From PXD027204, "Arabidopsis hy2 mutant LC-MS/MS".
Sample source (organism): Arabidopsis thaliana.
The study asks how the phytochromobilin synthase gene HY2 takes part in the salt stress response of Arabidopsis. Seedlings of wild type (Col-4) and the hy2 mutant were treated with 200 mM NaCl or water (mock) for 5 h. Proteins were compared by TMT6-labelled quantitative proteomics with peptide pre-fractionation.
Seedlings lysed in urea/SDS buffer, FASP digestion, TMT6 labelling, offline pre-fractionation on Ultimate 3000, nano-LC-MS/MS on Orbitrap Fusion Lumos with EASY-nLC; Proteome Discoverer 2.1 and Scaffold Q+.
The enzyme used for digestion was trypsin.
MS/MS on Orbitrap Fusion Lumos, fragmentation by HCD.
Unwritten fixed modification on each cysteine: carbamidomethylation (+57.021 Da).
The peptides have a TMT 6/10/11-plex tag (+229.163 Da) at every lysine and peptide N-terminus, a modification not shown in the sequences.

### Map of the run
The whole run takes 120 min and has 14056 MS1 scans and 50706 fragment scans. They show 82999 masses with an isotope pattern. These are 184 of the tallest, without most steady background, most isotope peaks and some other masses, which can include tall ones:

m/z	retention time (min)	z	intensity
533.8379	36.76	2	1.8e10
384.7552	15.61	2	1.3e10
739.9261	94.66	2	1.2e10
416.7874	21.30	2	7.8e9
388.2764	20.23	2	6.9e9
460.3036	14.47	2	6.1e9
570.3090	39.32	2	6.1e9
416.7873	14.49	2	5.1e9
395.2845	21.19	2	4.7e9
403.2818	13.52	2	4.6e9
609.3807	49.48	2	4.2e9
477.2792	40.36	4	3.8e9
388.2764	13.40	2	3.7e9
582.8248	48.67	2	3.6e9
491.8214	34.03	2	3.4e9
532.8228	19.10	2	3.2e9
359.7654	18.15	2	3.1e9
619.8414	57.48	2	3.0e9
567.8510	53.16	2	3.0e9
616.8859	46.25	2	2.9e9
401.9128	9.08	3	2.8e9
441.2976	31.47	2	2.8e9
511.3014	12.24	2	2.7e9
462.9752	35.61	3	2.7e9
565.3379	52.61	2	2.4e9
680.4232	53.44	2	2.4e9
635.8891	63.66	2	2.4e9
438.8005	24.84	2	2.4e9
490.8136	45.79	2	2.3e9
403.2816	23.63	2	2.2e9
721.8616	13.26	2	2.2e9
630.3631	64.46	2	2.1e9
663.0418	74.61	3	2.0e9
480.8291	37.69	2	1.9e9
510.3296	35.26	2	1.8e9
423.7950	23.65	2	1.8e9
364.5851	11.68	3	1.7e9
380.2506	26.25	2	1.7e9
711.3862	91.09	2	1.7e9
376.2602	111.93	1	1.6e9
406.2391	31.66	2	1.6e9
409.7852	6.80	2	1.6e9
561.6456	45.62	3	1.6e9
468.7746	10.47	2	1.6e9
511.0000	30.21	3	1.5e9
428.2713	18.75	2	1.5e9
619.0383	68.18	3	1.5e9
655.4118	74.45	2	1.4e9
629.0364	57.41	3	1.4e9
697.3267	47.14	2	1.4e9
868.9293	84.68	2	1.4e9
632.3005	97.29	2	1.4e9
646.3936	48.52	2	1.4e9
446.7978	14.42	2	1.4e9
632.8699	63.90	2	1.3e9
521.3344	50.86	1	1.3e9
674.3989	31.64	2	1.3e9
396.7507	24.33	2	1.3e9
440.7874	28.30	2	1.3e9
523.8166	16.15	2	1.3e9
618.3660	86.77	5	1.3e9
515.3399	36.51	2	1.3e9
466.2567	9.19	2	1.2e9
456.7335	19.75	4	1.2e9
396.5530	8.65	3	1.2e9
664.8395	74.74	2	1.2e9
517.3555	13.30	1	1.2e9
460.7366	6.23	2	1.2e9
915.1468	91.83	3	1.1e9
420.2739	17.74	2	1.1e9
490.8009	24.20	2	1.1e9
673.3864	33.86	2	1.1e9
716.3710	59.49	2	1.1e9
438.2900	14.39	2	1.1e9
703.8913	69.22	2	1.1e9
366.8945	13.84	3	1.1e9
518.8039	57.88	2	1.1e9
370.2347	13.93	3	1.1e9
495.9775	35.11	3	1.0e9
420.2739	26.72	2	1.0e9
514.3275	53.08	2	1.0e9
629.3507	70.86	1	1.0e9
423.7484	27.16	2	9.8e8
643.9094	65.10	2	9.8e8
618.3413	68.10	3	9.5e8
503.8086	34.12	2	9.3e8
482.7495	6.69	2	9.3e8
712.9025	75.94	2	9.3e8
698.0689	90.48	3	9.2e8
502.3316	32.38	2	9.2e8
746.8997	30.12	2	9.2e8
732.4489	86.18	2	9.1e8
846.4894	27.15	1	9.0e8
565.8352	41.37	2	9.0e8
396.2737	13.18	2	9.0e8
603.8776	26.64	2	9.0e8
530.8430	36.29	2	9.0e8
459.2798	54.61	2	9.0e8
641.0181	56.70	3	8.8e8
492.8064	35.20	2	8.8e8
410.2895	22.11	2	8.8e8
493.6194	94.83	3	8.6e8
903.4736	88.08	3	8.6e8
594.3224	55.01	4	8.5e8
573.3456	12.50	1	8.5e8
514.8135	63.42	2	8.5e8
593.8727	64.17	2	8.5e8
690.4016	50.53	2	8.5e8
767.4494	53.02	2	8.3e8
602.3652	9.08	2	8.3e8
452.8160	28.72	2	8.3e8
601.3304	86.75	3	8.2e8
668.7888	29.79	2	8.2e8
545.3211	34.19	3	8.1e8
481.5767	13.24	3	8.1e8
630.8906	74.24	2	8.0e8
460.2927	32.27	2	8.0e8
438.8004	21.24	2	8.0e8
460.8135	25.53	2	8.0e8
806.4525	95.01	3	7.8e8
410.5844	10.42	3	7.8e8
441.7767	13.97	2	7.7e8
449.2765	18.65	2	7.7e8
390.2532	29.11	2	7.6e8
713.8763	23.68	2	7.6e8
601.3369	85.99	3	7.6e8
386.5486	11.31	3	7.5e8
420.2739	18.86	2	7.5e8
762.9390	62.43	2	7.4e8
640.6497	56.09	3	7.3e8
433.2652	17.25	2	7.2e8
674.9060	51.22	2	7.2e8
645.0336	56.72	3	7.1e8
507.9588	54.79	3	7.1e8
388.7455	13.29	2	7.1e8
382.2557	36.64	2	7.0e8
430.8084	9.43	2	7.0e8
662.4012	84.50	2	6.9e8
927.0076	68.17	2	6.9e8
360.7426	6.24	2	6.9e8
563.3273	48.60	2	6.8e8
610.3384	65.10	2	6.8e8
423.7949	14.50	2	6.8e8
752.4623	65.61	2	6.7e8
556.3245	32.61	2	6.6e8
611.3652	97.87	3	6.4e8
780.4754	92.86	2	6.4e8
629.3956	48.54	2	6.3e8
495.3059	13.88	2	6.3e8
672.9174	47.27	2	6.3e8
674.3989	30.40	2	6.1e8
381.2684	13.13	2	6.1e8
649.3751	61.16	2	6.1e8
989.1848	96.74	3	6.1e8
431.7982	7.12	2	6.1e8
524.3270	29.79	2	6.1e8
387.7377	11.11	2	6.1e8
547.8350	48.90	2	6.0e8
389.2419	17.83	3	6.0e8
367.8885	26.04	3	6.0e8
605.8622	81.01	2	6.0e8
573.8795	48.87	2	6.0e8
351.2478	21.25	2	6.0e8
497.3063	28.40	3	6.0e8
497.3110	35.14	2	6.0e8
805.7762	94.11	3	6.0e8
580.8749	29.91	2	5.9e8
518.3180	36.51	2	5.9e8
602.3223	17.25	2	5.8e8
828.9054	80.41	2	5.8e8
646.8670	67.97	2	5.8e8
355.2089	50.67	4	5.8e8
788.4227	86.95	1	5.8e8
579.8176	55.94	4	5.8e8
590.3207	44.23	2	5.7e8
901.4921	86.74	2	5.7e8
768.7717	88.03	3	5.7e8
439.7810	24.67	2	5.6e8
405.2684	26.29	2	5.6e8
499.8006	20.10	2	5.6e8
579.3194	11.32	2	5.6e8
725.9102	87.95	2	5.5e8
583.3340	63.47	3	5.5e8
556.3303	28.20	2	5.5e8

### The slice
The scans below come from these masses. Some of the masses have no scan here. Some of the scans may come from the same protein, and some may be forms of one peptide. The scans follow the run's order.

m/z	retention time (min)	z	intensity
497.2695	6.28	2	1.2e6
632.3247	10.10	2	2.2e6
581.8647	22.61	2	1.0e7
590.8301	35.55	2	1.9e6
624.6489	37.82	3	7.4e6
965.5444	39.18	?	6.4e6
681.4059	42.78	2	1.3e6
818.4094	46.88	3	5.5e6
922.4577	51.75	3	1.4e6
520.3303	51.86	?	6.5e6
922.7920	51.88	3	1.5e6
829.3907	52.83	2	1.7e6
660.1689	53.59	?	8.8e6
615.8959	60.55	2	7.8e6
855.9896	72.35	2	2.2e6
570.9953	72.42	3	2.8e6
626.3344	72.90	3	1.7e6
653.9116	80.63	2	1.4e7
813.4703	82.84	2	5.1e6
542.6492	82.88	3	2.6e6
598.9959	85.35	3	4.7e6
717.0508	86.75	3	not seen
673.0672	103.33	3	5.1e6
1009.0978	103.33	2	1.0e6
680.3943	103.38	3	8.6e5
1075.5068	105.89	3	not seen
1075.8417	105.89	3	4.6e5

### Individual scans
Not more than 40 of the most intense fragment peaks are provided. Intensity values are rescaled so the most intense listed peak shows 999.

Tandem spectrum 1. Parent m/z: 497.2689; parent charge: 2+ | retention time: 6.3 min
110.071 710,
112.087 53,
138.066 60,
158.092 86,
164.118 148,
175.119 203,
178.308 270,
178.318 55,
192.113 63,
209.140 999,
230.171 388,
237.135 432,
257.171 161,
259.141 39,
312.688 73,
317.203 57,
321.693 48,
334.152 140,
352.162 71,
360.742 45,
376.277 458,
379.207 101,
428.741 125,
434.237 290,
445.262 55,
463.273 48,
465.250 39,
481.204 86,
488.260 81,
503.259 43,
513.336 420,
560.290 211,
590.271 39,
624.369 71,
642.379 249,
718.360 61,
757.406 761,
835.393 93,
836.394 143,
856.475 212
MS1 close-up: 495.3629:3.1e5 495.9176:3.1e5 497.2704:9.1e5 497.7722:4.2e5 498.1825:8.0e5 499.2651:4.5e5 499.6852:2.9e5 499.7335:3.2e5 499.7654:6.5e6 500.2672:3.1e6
Rank 1: no confident match

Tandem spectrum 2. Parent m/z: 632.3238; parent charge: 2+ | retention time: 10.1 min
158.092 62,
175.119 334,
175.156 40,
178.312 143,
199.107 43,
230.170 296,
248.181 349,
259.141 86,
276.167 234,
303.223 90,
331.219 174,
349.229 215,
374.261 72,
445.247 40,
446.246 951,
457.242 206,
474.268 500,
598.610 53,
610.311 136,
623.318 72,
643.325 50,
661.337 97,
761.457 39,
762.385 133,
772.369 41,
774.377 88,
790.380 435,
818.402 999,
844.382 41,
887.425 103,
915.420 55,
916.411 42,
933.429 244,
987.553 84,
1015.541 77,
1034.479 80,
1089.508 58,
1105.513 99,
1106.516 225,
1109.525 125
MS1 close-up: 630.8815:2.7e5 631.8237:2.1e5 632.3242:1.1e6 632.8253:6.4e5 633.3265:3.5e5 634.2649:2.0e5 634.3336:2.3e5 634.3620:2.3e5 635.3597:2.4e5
Rank 1: TN[Deamidated]GGTEPTTR (prob. 99%)
Interpreted peaks: 158.092 [y1-NH3], 175.119 [y1], 199.107 [internal-PT], 230.170 [whole tag], 259.141 [y2-NH3], 276.167 [y2], 303.223 [a1], 331.219 [b1], 446.246 [b2], 457.242 [y4-NH3], 474.268 [y4], 623.318 [precursor-H2O^2+], 643.325 [b5-H2O], 661.337 [b5], 762.385 [a6], 772.369 [b6-H2O], 790.380 [b6], 818.402 [y8], 887.425 [b7], 915.420 [y9-H2O], 916.411 [y9-NH3], 933.429 [y9]

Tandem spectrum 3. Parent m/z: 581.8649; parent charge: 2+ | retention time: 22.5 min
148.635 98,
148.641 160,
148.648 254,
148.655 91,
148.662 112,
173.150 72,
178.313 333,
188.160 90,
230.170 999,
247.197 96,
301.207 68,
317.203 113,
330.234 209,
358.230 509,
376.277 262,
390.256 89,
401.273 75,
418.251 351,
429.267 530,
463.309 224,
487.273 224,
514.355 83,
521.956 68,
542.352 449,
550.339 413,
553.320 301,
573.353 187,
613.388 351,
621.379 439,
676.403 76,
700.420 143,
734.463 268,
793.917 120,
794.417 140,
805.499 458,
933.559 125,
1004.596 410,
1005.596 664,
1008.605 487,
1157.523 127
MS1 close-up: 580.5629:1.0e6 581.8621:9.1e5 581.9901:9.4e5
Rank 1: QALASSK (prob. 99%)
Interpreted peaks: 230.170 [whole tag], 330.234 [a1], 358.230 [b1], 376.277 [y1], 401.273 [a2], 429.267 [b2], 463.309 [y2], 514.355 [a3], 542.352 [b3], 550.339 [y3], 573.353 [precursor-NH3^2+], 613.388 [b4], 621.379 [y4], 700.420 [b5], 734.463 [y5], 805.499 [y6]

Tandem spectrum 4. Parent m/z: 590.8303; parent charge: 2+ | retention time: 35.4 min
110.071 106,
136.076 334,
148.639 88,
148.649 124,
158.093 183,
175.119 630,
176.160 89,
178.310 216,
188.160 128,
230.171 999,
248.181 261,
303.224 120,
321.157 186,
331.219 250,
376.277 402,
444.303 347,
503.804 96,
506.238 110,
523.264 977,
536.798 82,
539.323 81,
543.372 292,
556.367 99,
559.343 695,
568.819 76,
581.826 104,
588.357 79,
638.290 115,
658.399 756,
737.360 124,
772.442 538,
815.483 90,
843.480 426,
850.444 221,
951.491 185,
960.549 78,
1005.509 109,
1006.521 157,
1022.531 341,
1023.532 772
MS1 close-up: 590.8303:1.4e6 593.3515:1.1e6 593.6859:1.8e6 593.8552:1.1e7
Rank 1: TLVDNAYR (prob. 99%)
Interpreted peaks: 136.076 [Y immonium], 158.093 [y1-NH3], 175.119 [y1], 230.171 [whole tag], 303.224 [a1], 321.157 [y2-NH3], 331.219 [b1], 444.303 [b2], 506.238 [y4-NH3], 523.264 [y4], 543.372 [b3], 581.826 [precursor-H2O^2+], 638.290 [y5], 658.399 [b4], 737.360 [y6], 772.442 [b5], 815.483 [a6], 843.480 [b6], 850.444 [y7]

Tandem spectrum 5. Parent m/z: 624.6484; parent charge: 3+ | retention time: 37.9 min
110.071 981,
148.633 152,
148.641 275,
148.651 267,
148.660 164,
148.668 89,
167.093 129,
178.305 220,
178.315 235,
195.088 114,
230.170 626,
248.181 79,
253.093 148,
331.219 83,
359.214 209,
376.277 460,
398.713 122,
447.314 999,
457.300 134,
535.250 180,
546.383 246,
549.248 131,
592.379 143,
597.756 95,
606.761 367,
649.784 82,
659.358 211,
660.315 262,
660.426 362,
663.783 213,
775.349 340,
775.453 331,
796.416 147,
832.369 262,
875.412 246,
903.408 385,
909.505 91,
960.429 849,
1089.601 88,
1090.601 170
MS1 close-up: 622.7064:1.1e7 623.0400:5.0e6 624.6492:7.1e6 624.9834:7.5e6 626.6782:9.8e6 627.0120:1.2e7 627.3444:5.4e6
Rank 1: EWDDGAGHDNVAK (prob. 99%)
Interpreted peaks: 110.071 [H immonium], 167.093 [internal-GH-CO], 195.088 [internal-GH], 230.170 [whole tag], 253.093 [internal-HD], 331.219 [a1], 359.214 [b1], 376.277 [y1], 447.314 [y2], 546.383 [y3], 549.248 [b8^2+], 597.756 [b9-H2O^2+], 606.761 [b9^2+], 660.315 [b3], 660.426 [y4], 663.783 [b10^2+], 775.349 [b4], 775.453 [y5], 832.369 [b5], 875.412 [a6], 903.408 [b6], 960.429 [b7]

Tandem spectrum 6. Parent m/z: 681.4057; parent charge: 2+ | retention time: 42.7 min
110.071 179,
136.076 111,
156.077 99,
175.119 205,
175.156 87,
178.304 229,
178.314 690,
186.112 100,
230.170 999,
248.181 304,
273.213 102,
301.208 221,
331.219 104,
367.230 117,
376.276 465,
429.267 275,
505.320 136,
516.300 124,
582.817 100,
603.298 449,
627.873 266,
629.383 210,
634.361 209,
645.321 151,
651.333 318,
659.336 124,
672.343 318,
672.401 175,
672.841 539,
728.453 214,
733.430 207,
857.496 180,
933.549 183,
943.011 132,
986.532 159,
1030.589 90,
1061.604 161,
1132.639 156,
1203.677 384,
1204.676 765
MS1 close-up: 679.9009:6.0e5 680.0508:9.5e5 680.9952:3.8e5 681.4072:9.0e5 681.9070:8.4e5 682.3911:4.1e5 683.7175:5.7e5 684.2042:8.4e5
Rank 1: AQSLVEEK (prob. 99%)
Interpreted peaks: 230.170 [whole tag], 273.213 [a1], 301.208 [b1], 376.276 [y1], 429.267 [b2], 505.320 [y2], 516.300 [b3], 629.383 [b4], 634.361 [y3], 672.401 [precursor-H2O^2+], 728.453 [b5], 733.430 [y4], 857.496 [b6], 933.549 [y6], 986.532 [b7], 1061.604 [y7]

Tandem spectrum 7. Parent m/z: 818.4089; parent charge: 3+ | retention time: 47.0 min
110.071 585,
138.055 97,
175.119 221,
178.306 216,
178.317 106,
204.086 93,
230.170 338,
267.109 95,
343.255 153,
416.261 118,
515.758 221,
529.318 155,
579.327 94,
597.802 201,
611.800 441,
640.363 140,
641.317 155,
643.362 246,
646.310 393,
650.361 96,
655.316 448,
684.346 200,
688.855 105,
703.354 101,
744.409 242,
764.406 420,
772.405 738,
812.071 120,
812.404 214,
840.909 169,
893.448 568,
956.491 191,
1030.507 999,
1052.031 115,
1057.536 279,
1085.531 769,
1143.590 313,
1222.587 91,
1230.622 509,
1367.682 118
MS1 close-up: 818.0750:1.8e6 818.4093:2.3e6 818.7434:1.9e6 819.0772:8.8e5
Rank 1: none found
Seems to contain ions of: IGENEPSEHSIHENAYGLAR/3 at m/z 818.08, with 175.119 [y1], 416.261 [y4], 529.318 [b3], 579.327 [y5], 643.362 [b4], 650.361 [y6], 764.406 [y7], 772.405 [b5], 893.448 [y8], 956.491 [b7], 1030.507 [y9], 1085.531 [b8], 1143.590 [y10], 1222.587 [b9], 1230.622 [y11], 1367.682 [y12]

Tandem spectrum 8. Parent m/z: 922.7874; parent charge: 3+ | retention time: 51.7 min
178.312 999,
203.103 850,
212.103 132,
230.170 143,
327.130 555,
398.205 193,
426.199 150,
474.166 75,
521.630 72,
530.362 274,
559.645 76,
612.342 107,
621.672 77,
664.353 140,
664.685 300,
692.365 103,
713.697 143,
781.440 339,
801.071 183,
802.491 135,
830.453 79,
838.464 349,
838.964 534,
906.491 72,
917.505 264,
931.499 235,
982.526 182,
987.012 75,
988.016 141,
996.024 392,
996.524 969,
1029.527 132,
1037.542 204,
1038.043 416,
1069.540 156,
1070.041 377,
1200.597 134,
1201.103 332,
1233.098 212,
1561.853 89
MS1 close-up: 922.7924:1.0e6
Rank 1: no reliable match

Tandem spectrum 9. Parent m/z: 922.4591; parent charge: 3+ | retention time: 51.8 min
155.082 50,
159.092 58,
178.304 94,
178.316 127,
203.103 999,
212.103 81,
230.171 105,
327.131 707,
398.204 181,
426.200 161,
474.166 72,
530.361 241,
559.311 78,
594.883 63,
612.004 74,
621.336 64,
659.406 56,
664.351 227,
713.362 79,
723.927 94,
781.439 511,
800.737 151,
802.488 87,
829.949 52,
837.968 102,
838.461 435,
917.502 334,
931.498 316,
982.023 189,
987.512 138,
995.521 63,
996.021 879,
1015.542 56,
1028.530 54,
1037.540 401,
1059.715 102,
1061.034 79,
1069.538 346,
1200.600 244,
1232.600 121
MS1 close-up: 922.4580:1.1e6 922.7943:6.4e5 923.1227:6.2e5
Rank 1: KKDEEEDNWEM[Oxidation]PGGDVPS (prob. 99%)
Interpreted peaks: 155.082 [internal-PG], 159.092 [W immonium], 203.103 [y2], 212.103 [internal-PGG], 230.171 [whole tag], 327.131 [internal-PGGD], 426.200 [internal-PGGDV], 530.361 [b3^2+], 594.883 [b4^2+], 659.406 [b5^2+], 723.927 [b6^2+], 781.439 [b7^2+], 829.949 [b8-NH3^2+], 838.461 [b8^2+], 931.498 [b9^2+], 987.512 [b10-NH3^2+], 996.021 [b10^2+], 1059.715 [b3], 1061.034 [b11-NH3^2+], 1069.538 [b11^2+], 1232.600 [b15^2+]

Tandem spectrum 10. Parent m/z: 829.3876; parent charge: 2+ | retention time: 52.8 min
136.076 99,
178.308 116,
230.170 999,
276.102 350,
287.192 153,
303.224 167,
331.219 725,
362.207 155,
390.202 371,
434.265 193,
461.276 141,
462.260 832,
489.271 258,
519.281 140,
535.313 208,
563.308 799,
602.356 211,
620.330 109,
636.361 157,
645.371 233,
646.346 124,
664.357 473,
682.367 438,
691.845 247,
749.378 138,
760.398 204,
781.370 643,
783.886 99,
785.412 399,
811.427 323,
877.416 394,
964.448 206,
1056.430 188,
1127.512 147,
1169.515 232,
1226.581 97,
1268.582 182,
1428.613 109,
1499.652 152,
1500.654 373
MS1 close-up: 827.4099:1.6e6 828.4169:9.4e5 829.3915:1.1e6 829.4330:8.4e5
Rank 1: CVICDSYVRPC (prob. 99%)
Interpreted peaks: 136.076 [Y immonium], 230.170 [whole tag], 276.102 [y2], 362.207 [a1], 390.202 [b1], 461.276 [a2], 489.271 [b2], 602.356 [b3], 691.845 [b9^2+], 781.370 [y6], 877.416 [b5], 964.448 [b6], 1056.430 [y8], 1127.512 [b7], 1169.515 [y9], 1226.581 [b8], 1268.582 [y10]

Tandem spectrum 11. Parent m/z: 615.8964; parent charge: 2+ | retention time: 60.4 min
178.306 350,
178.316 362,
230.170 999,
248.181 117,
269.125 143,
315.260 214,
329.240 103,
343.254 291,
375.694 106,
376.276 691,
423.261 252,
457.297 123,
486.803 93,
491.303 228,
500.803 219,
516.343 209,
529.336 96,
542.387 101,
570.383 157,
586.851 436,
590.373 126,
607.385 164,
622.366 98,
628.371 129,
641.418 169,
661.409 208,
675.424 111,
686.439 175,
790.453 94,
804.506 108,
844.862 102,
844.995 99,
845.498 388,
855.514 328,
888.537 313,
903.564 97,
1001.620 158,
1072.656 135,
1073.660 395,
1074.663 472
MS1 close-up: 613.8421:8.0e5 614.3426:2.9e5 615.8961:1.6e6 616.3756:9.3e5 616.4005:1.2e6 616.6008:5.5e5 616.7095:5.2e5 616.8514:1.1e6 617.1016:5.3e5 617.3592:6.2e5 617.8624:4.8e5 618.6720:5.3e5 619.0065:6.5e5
Rank 1: INLAVDK (prob. 99%)
Interpreted peaks: 230.170 [whole tag], 315.260 [a1], 343.254 [b1], 376.276 [y1], 457.297 [b2], 491.303 [y2], 542.387 [a3], 570.383 [b3], 590.373 [y3], 607.385 [precursor-NH3^2+], 641.418 [b4], 661.409 [y4], 855.514 [b6], 888.537 [y6]

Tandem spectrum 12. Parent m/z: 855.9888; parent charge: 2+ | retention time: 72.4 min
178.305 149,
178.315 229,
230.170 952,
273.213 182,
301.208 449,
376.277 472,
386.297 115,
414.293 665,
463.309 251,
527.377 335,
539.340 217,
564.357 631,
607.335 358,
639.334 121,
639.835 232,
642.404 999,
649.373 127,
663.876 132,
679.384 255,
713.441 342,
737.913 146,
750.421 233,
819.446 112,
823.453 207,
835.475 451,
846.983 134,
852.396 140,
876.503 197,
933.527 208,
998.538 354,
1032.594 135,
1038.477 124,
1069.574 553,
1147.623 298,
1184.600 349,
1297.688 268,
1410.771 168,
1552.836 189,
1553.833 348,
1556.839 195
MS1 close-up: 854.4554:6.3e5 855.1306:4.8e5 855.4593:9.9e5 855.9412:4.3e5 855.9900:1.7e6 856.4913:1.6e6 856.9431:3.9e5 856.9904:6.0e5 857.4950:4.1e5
Rank 1: ALIDAYGVDTSK (prob. 99%)
Interpreted peaks: 230.170 [whole tag], 273.213 [a1], 301.208 [b1], 376.277 [y1], 386.297 [a2], 414.293 [b2], 463.309 [y2], 527.377 [b3], 564.357 [y3], 642.404 [b4], 679.384 [y4], 713.441 [b5], 835.475 [y6], 846.983 [precursor-H2O^2+], 876.503 [b6], 933.527 [b7], 998.538 [y7], 1032.594 [b8], 1069.574 [y8], 1147.623 [b9], 1184.600 [y9], 1297.688 [y10], 1410.771 [y11]

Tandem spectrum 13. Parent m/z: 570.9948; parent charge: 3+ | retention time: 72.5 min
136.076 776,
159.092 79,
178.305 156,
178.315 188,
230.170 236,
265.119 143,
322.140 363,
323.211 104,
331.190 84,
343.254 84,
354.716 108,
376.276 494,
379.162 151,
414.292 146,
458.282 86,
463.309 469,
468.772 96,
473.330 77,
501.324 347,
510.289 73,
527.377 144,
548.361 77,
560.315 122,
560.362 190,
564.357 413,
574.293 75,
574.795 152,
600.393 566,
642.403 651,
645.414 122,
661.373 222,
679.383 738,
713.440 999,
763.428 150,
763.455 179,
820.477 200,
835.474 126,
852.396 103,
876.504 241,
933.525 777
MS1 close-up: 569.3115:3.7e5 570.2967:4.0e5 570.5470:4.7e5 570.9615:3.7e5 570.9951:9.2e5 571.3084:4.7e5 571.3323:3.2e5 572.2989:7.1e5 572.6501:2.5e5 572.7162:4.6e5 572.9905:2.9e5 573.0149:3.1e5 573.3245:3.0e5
The same neutral mass as scan 12, in a different charge state and at about the same time. The peaks in common include scan 12's b5, b6, b7, y1, y2, y3, y4 and y6.
Rank 1: ALIDAYGVDTSK (prob. 99%)
Interpreted peaks: 136.076 [Y immonium], 230.170 [whole tag], 331.190 [y4-H2O^2+], 376.276 [y1], 414.292 [b2], 463.309 [y2], 527.377 [b3], 564.357 [y3], 642.403 [b4], 661.373 [y4-H2O], 679.383 [y4], 713.440 [b5], 835.474 [y6], 876.504 [b6], 933.525 [b7]

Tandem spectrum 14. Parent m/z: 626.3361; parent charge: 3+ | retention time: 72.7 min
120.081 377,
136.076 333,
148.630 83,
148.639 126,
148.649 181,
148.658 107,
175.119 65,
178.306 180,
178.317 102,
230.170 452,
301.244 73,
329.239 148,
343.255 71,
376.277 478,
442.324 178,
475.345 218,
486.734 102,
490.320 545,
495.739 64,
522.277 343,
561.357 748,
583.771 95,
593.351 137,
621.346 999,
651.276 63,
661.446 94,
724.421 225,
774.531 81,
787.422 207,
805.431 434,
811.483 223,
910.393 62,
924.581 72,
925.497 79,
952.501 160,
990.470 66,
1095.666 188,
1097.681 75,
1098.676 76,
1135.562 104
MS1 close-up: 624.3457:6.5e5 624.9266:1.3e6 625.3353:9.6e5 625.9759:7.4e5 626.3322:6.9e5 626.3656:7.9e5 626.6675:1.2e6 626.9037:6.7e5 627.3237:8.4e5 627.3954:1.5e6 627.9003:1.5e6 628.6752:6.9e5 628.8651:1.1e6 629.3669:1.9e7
Rank 1: EYVPSFNSYANK (prob. 99%)
Interpreted peaks: 120.081 [F immonium], 136.076 [Y immonium], 230.170 [whole tag], 376.277 [y1], 490.320 [y2], 522.277 [b2], 561.357 [y3], 593.351 [a3], 621.346 [b3], 724.421 [y4], 787.422 [b5-H2O], 805.431 [b5], 925.497 [y6], 952.501 [b6], 1135.562 [b8-H2O]

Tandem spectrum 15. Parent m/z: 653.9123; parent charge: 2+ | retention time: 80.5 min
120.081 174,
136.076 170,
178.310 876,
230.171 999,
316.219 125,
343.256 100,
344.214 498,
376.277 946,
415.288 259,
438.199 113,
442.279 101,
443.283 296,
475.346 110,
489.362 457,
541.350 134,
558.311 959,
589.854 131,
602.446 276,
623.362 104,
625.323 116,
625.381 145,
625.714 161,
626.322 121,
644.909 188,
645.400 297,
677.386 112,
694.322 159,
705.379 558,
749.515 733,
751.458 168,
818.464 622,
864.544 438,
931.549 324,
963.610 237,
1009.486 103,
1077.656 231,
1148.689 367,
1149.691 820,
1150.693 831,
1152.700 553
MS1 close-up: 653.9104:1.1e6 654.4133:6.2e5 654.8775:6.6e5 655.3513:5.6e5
Rank 1: NVDFILK (prob. 99%)
Interpreted peaks: 120.081 [F immonium], 230.171 [whole tag], 316.219 [a1], 344.214 [b1], 376.277 [y1], 415.288 [a2], 443.283 [b2], 489.362 [y2], 558.311 [b3], 602.446 [y3], 644.909 [precursor-H2O^2+], 645.400 [precursor-NH3^2+], 677.386 [a4], 705.379 [b4], 749.515 [y4], 818.464 [b5], 864.544 [y5], 931.549 [b6], 963.610 [y6]

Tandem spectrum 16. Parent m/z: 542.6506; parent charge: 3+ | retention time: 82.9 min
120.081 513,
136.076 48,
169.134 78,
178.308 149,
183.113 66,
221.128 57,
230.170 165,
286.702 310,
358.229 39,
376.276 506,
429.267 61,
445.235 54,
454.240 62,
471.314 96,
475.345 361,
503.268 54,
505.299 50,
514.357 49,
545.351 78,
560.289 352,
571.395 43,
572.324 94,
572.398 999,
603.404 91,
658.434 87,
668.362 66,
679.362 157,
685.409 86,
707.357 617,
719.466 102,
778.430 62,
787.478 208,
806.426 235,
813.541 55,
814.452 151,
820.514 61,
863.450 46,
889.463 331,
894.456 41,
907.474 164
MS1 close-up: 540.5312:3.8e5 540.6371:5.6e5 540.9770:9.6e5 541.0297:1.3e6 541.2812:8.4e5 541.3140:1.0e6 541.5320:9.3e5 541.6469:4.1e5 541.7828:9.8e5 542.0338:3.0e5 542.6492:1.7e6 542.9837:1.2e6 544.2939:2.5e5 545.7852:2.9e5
Rank 1: DGTGFVTFPVK (prob. 99%)
Interpreted peaks: 120.081 [F immonium], 230.170 [whole tag], 286.702 [y3^2+], 376.276 [y1], 475.345 [y2], 503.268 [b3], 560.289 [b4], 572.398 [y3], 679.362 [a5], 707.357 [b5], 719.466 [y4], 778.430 [a6], 806.426 [b6], 820.514 [y5], 889.463 [b7-H2O], 907.474 [b7]

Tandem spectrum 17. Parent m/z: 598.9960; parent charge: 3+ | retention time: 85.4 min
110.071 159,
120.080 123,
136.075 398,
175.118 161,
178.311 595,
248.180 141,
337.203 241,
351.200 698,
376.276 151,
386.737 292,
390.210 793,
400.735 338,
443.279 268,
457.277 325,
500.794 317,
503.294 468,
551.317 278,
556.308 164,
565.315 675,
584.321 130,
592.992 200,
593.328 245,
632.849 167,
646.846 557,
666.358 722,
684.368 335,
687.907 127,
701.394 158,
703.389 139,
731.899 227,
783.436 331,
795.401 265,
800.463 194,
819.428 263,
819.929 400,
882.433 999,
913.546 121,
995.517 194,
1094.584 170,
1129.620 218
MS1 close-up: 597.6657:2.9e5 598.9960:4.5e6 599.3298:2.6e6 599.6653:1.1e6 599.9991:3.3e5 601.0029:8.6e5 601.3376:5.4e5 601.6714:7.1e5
Rank 1: RWEVISEYIGTGR (prob. 99%)
Interpreted peaks: 136.075 [Y immonium], 175.118 [y1], 351.200 [b3^2+], 390.210 [y4], 400.735 [b4^2+], 457.277 [b5^2+], 500.794 [b6^2+], 503.294 [y5], 556.308 [b7-H2O^2+], 565.315 [b7^2+], 592.992 [precursor-H2O^3+], 593.328 [precursor-H2O^3+ isotope], 646.846 [b8^2+], 666.358 [y6], 684.368 [b3-NH3], 701.394 [b3], 703.389 [b9^2+], 731.899 [b10^2+], 783.436 [b4-NH3], 795.401 [y7], 800.463 [b4], 882.433 [y8], 913.546 [b5], 995.517 [y9], 1094.584 [y10], 1129.620 [b7]

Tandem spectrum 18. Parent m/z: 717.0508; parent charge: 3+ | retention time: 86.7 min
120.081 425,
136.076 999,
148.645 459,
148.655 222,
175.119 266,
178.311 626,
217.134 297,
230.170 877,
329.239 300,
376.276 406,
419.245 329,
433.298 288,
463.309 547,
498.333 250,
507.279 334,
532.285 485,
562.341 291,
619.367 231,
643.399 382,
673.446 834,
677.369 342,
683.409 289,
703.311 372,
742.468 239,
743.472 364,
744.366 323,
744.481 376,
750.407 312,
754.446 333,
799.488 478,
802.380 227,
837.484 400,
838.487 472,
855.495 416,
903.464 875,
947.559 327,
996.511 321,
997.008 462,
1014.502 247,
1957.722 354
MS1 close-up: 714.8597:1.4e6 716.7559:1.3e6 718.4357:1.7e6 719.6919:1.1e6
Rank 1: VPAWATYVQPEDEGK via the M+1 peak (prob. 90%)
Interpreted peaks: 136.076 [Y immonium], 230.170 [whole tag], 329.239 [b1], 376.276 [y1], 433.298 [y2], 562.341 [y3], 677.369 [y4], 683.409 [b4], 754.446 [b5], 837.484 [b6-H2O], 838.487 [b6-H2O isotope], 855.495 [b6], 903.464 [y6], 1014.502 [y7-NH3]
Probable co-eluting peptide: VVSQVGFQESIAPLSK/3 at m/z 716.42, with 463.309 [y2], 643.399 [b4], 673.446 [y4], 742.468 [b5], 744.481 [y5], 799.488 [b6]

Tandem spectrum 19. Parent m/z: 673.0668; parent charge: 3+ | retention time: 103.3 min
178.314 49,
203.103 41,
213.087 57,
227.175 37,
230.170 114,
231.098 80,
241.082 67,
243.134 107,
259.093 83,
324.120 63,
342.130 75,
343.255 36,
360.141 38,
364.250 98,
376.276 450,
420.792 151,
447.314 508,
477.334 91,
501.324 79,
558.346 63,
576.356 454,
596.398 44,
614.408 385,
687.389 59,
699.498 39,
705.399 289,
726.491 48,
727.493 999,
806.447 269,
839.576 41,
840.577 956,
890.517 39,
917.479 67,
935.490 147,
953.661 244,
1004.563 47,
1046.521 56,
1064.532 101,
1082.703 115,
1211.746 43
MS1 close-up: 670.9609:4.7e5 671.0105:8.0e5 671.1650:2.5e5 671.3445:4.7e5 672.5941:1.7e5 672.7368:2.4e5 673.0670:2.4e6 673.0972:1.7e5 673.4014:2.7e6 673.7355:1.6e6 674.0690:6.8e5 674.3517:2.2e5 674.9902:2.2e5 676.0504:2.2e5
Rank 1: LASLLLLEETEEAK (prob. 99%)
Interpreted peaks: 203.103 [internal-ET-CO], 213.087 [internal-ET-H2O], 227.175 [internal-LL], 230.170 [whole tag], 231.098 [internal-ET], 241.082 [internal-EE-H2O], 243.134 [internal-LE], 259.093 [internal-EE], 342.130 [internal-EET-H2O], 343.255 [b1], 360.141 [internal-EET], 376.276 [y1], 447.314 [y2], 501.324 [b3], 558.346 [y3-H2O], 576.356 [y3], 596.398 [b4-H2O], 614.408 [b4], 687.389 [y4-H2O], 699.498 [a5], 705.399 [y4], 727.493 [b5], 806.447 [y5], 840.577 [b6], 917.479 [y6-H2O], 935.490 [y6], 953.661 [b7], 1046.521 [y7-H2O], 1064.532 [y7], 1082.703 [b8], 1211.746 [b9]

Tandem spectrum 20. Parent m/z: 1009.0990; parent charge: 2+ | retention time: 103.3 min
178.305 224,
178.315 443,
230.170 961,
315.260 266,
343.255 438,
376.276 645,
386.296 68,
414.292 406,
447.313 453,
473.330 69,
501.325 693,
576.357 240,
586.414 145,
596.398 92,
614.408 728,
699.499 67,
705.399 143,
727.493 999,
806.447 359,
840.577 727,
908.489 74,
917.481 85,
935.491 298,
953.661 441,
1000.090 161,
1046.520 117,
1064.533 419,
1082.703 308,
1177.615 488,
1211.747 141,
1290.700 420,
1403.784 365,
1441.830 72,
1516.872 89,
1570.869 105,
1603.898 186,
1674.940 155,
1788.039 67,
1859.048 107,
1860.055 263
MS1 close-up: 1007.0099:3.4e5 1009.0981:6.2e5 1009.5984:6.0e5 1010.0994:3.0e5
Same neutral mass as scan 19, at another charge and at about the same time. Recurring here: scan 19's b9, y1, y2, y3, y4, y5, y6 and y7.
Rank 1: LASLLLLEETEEAK (prob. 99%)
Interpreted peaks: 230.170 [whole tag], 315.260 [a1], 343.255 [b1], 376.276 [y1], 386.296 [a2], 414.292 [b2], 447.313 [y2], 473.330 [a3], 501.325 [b3], 576.357 [y3], 586.414 [a4], 596.398 [b4-H2O], 614.408 [b4], 699.499 [a5], 705.399 [y4], 727.493 [b5], 806.447 [y5], 840.577 [b6], 917.481 [y6-H2O], 935.491 [y6], 953.661 [b7], 1000.090 [precursor-H2O^2+], 1046.520 [y7-H2O], 1064.533 [y7], 1082.703 [b8], 1177.615 [y8], 1211.747 [b9], 1290.700 [y9], 1403.784 [y10], 1441.830 [b11], 1516.872 [y11], 1570.869 [b12], 1603.898 [y12], 1674.940 [y13]

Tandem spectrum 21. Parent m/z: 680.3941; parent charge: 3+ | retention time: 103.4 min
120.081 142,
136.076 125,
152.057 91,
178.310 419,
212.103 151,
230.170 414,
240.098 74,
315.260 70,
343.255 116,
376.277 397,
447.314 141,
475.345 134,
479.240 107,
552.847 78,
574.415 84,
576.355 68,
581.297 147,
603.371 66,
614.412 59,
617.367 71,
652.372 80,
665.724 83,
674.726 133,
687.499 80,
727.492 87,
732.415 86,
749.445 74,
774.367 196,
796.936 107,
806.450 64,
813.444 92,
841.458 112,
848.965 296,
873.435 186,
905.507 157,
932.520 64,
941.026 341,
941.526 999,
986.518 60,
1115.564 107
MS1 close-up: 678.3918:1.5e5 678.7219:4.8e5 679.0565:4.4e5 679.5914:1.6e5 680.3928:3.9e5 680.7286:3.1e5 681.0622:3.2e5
Against scan 20, the neutral mass is about 21.98 Da heavier. Shared peaks include that scan's b1, b4, b5, y1, y2, y3 and y5.
Rank 1: LASLLLLEETEEAK and a sodium ion in place of a proton (+21.982 Da), position not fixed by the fragments (prob. 90%)
Interpreted peaks: 230.170 [whole tag], 315.260 [a1], 343.255 [b1], 376.277 [y1], 447.314 [y2], 479.240 [y6^2+], 576.355 [y3], 614.412 [b4], 727.492 [b5], 806.450 [y5], 813.444 [y12^2+], 848.965 [y13^2+]

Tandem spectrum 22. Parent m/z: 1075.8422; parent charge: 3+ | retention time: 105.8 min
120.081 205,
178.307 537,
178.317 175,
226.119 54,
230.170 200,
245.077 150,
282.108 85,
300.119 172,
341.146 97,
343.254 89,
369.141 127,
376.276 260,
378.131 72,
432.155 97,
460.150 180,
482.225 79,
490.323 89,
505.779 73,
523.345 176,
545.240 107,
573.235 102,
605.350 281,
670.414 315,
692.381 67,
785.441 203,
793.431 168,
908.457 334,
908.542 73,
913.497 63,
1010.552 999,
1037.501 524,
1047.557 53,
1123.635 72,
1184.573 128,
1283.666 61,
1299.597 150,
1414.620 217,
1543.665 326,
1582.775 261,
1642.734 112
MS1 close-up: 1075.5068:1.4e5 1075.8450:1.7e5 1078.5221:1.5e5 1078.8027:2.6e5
Rank 1: IFDSTDEFDDEVPSDCLPQDFFK via the M+1 peak (prob. 99%)
Interpreted peaks: 120.081 [F immonium], 226.119 [internal-PQ], 230.170 [whole tag], 245.077 [internal-DE], 282.108 [internal-PSD-H2O], 300.119 [internal-PSD], 341.146 [internal-PQD], 343.254 [b1], 376.276 [y1], 378.131 [internal-FDD], 460.150 [internal-PSDC], 490.323 [b2], 505.779 [y6^2+], 523.345 [y2], 573.235 [internal-PSDCL], 605.350 [b3], 670.414 [y3], 692.381 [b4], 785.441 [y4], 793.431 [b5], 908.457 [b6], 913.497 [y5], 1010.552 [y6], 1037.501 [b7], 1123.635 [y7], 1184.573 [b8], 1283.666 [y8], 1299.597 [b9], 1414.620 [b10], 1543.665 [b11], 1582.775 [y11], 1642.734 [b12]

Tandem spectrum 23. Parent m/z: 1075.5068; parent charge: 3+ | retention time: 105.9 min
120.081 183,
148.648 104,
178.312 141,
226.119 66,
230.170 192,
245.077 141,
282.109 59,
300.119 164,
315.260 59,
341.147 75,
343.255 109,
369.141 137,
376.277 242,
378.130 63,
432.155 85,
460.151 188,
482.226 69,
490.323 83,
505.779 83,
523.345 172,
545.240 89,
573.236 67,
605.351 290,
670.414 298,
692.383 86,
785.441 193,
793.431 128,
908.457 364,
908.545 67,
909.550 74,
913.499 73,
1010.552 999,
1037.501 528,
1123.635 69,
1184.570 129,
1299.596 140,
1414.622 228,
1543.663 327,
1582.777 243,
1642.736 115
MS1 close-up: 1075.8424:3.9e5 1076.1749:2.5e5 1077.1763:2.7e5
Rank 1: IFDSTDEFDDEVPSDCLPQDFFK (prob. 99%)
Interpreted peaks: 120.081 [F immonium], 226.119 [internal-PQ], 230.170 [whole tag], 245.077 [internal-DE], 282.109 [internal-PSD-H2O], 300.119 [internal-PSD], 315.260 [a1], 341.147 [internal-PQD], 343.255 [b1], 376.277 [y1], 378.130 [internal-FDD], 460.151 [internal-PSDC], 490.323 [b2], 505.779 [y6^2+], 523.345 [y2], 573.236 [internal-PSDCL], 605.351 [b3], 670.414 [y3], 692.383 [b4], 785.441 [y4], 793.431 [b5], 908.457 [b6], 913.499 [y5], 1010.552 [y6], 1037.501 [b7], 1123.635 [y7], 1184.570 [b8], 1299.596 [b9], 1414.622 [b10], 1543.663 [b11], 1582.777 [y11], 1642.736 [b12]

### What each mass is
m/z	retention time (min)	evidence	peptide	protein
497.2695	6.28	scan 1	not assigned	-
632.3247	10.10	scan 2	TN[Deamidated]GGTEPTTR	ATGLSA1
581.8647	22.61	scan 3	QALASSK	hypothetical protein (A0A178UDG0)
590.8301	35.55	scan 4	TLVDNAYR	ATGLSA1
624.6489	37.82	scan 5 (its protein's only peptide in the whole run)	EWDDGAGHDNVAK	JAL9 (rests on one peptide)
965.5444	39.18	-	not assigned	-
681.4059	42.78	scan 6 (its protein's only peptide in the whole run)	AQSLVEEK	F21J9.22 (Q9FYK8) (rests on one peptide)
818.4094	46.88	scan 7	not assigned	-
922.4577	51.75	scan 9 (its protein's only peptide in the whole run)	KKDEEEDNWEM[Oxidation]PGGDVPS	hypothetical protein (A0A7G2ENT5) (rests on one peptide)
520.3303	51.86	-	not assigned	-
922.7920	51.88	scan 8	not assigned	-
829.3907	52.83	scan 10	CVICDSYVRPC	At1g07170
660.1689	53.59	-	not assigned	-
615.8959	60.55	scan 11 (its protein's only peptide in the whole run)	INLAVDK	Pyridine nucleotide-disulfide oxidoreductase domain-containing protein 2 (A0A7G2FJC2) (rests on one peptide)
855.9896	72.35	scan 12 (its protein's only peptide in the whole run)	ALIDAYGVDTSK	PCFS4 (rests on one peptide)
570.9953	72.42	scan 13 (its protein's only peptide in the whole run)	ALIDAYGVDTSK	PCFS4 (rests on one peptide)
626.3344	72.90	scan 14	EYVPSFNSYANK	ATGLSA1
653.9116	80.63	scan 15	NVDFILK	hypothetical protein (A0A178UDG0)
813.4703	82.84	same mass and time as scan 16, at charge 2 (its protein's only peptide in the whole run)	DGTGFVTFPVK	NRPB7 (rests on one peptide)
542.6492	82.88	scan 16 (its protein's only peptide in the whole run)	DGTGFVTFPVK	NRPB7 (rests on one peptide)
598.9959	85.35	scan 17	RWEVISEYIGTGR	ATGLSA1
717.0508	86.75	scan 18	VPAWATYVQPEDEGK via the M+1 peak	SBE3
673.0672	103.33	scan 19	LASLLLLEETEEAK	ATGLSA1
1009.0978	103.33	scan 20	LASLLLLEETEEAK	ATGLSA1
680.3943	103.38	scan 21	LASLLLLEETEEAK with a sodium ion in place of a proton (+21.982 Da) (unlocalised)	ATGLSA1
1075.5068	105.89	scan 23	IFDSTDEFDDEVPSDCLPQDFFK	ATGLSA1
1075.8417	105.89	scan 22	IFDSTDEFDDEVPSDCLPQDFFK via the M+1 peak	ATGLSA1

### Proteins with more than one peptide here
- Scans 2, 4, 14, 17, 19, 20, 21, 22 and 23: 6 peptides of DnaJ and Myb-like DNA-binding domain-containing protein (ATGLSA1, F4J6A8). These scans cover residues 77-88, 134-147, 176-198, 286-293, 443-452 and 488-500 of its 647 residues.
- Scans 3 and 15: 2 peptides of hypothetical protein (AXX17_At5g56720, A0A178UDG0). These scans cover residues 41-47 and 540-546 of its 646 residues.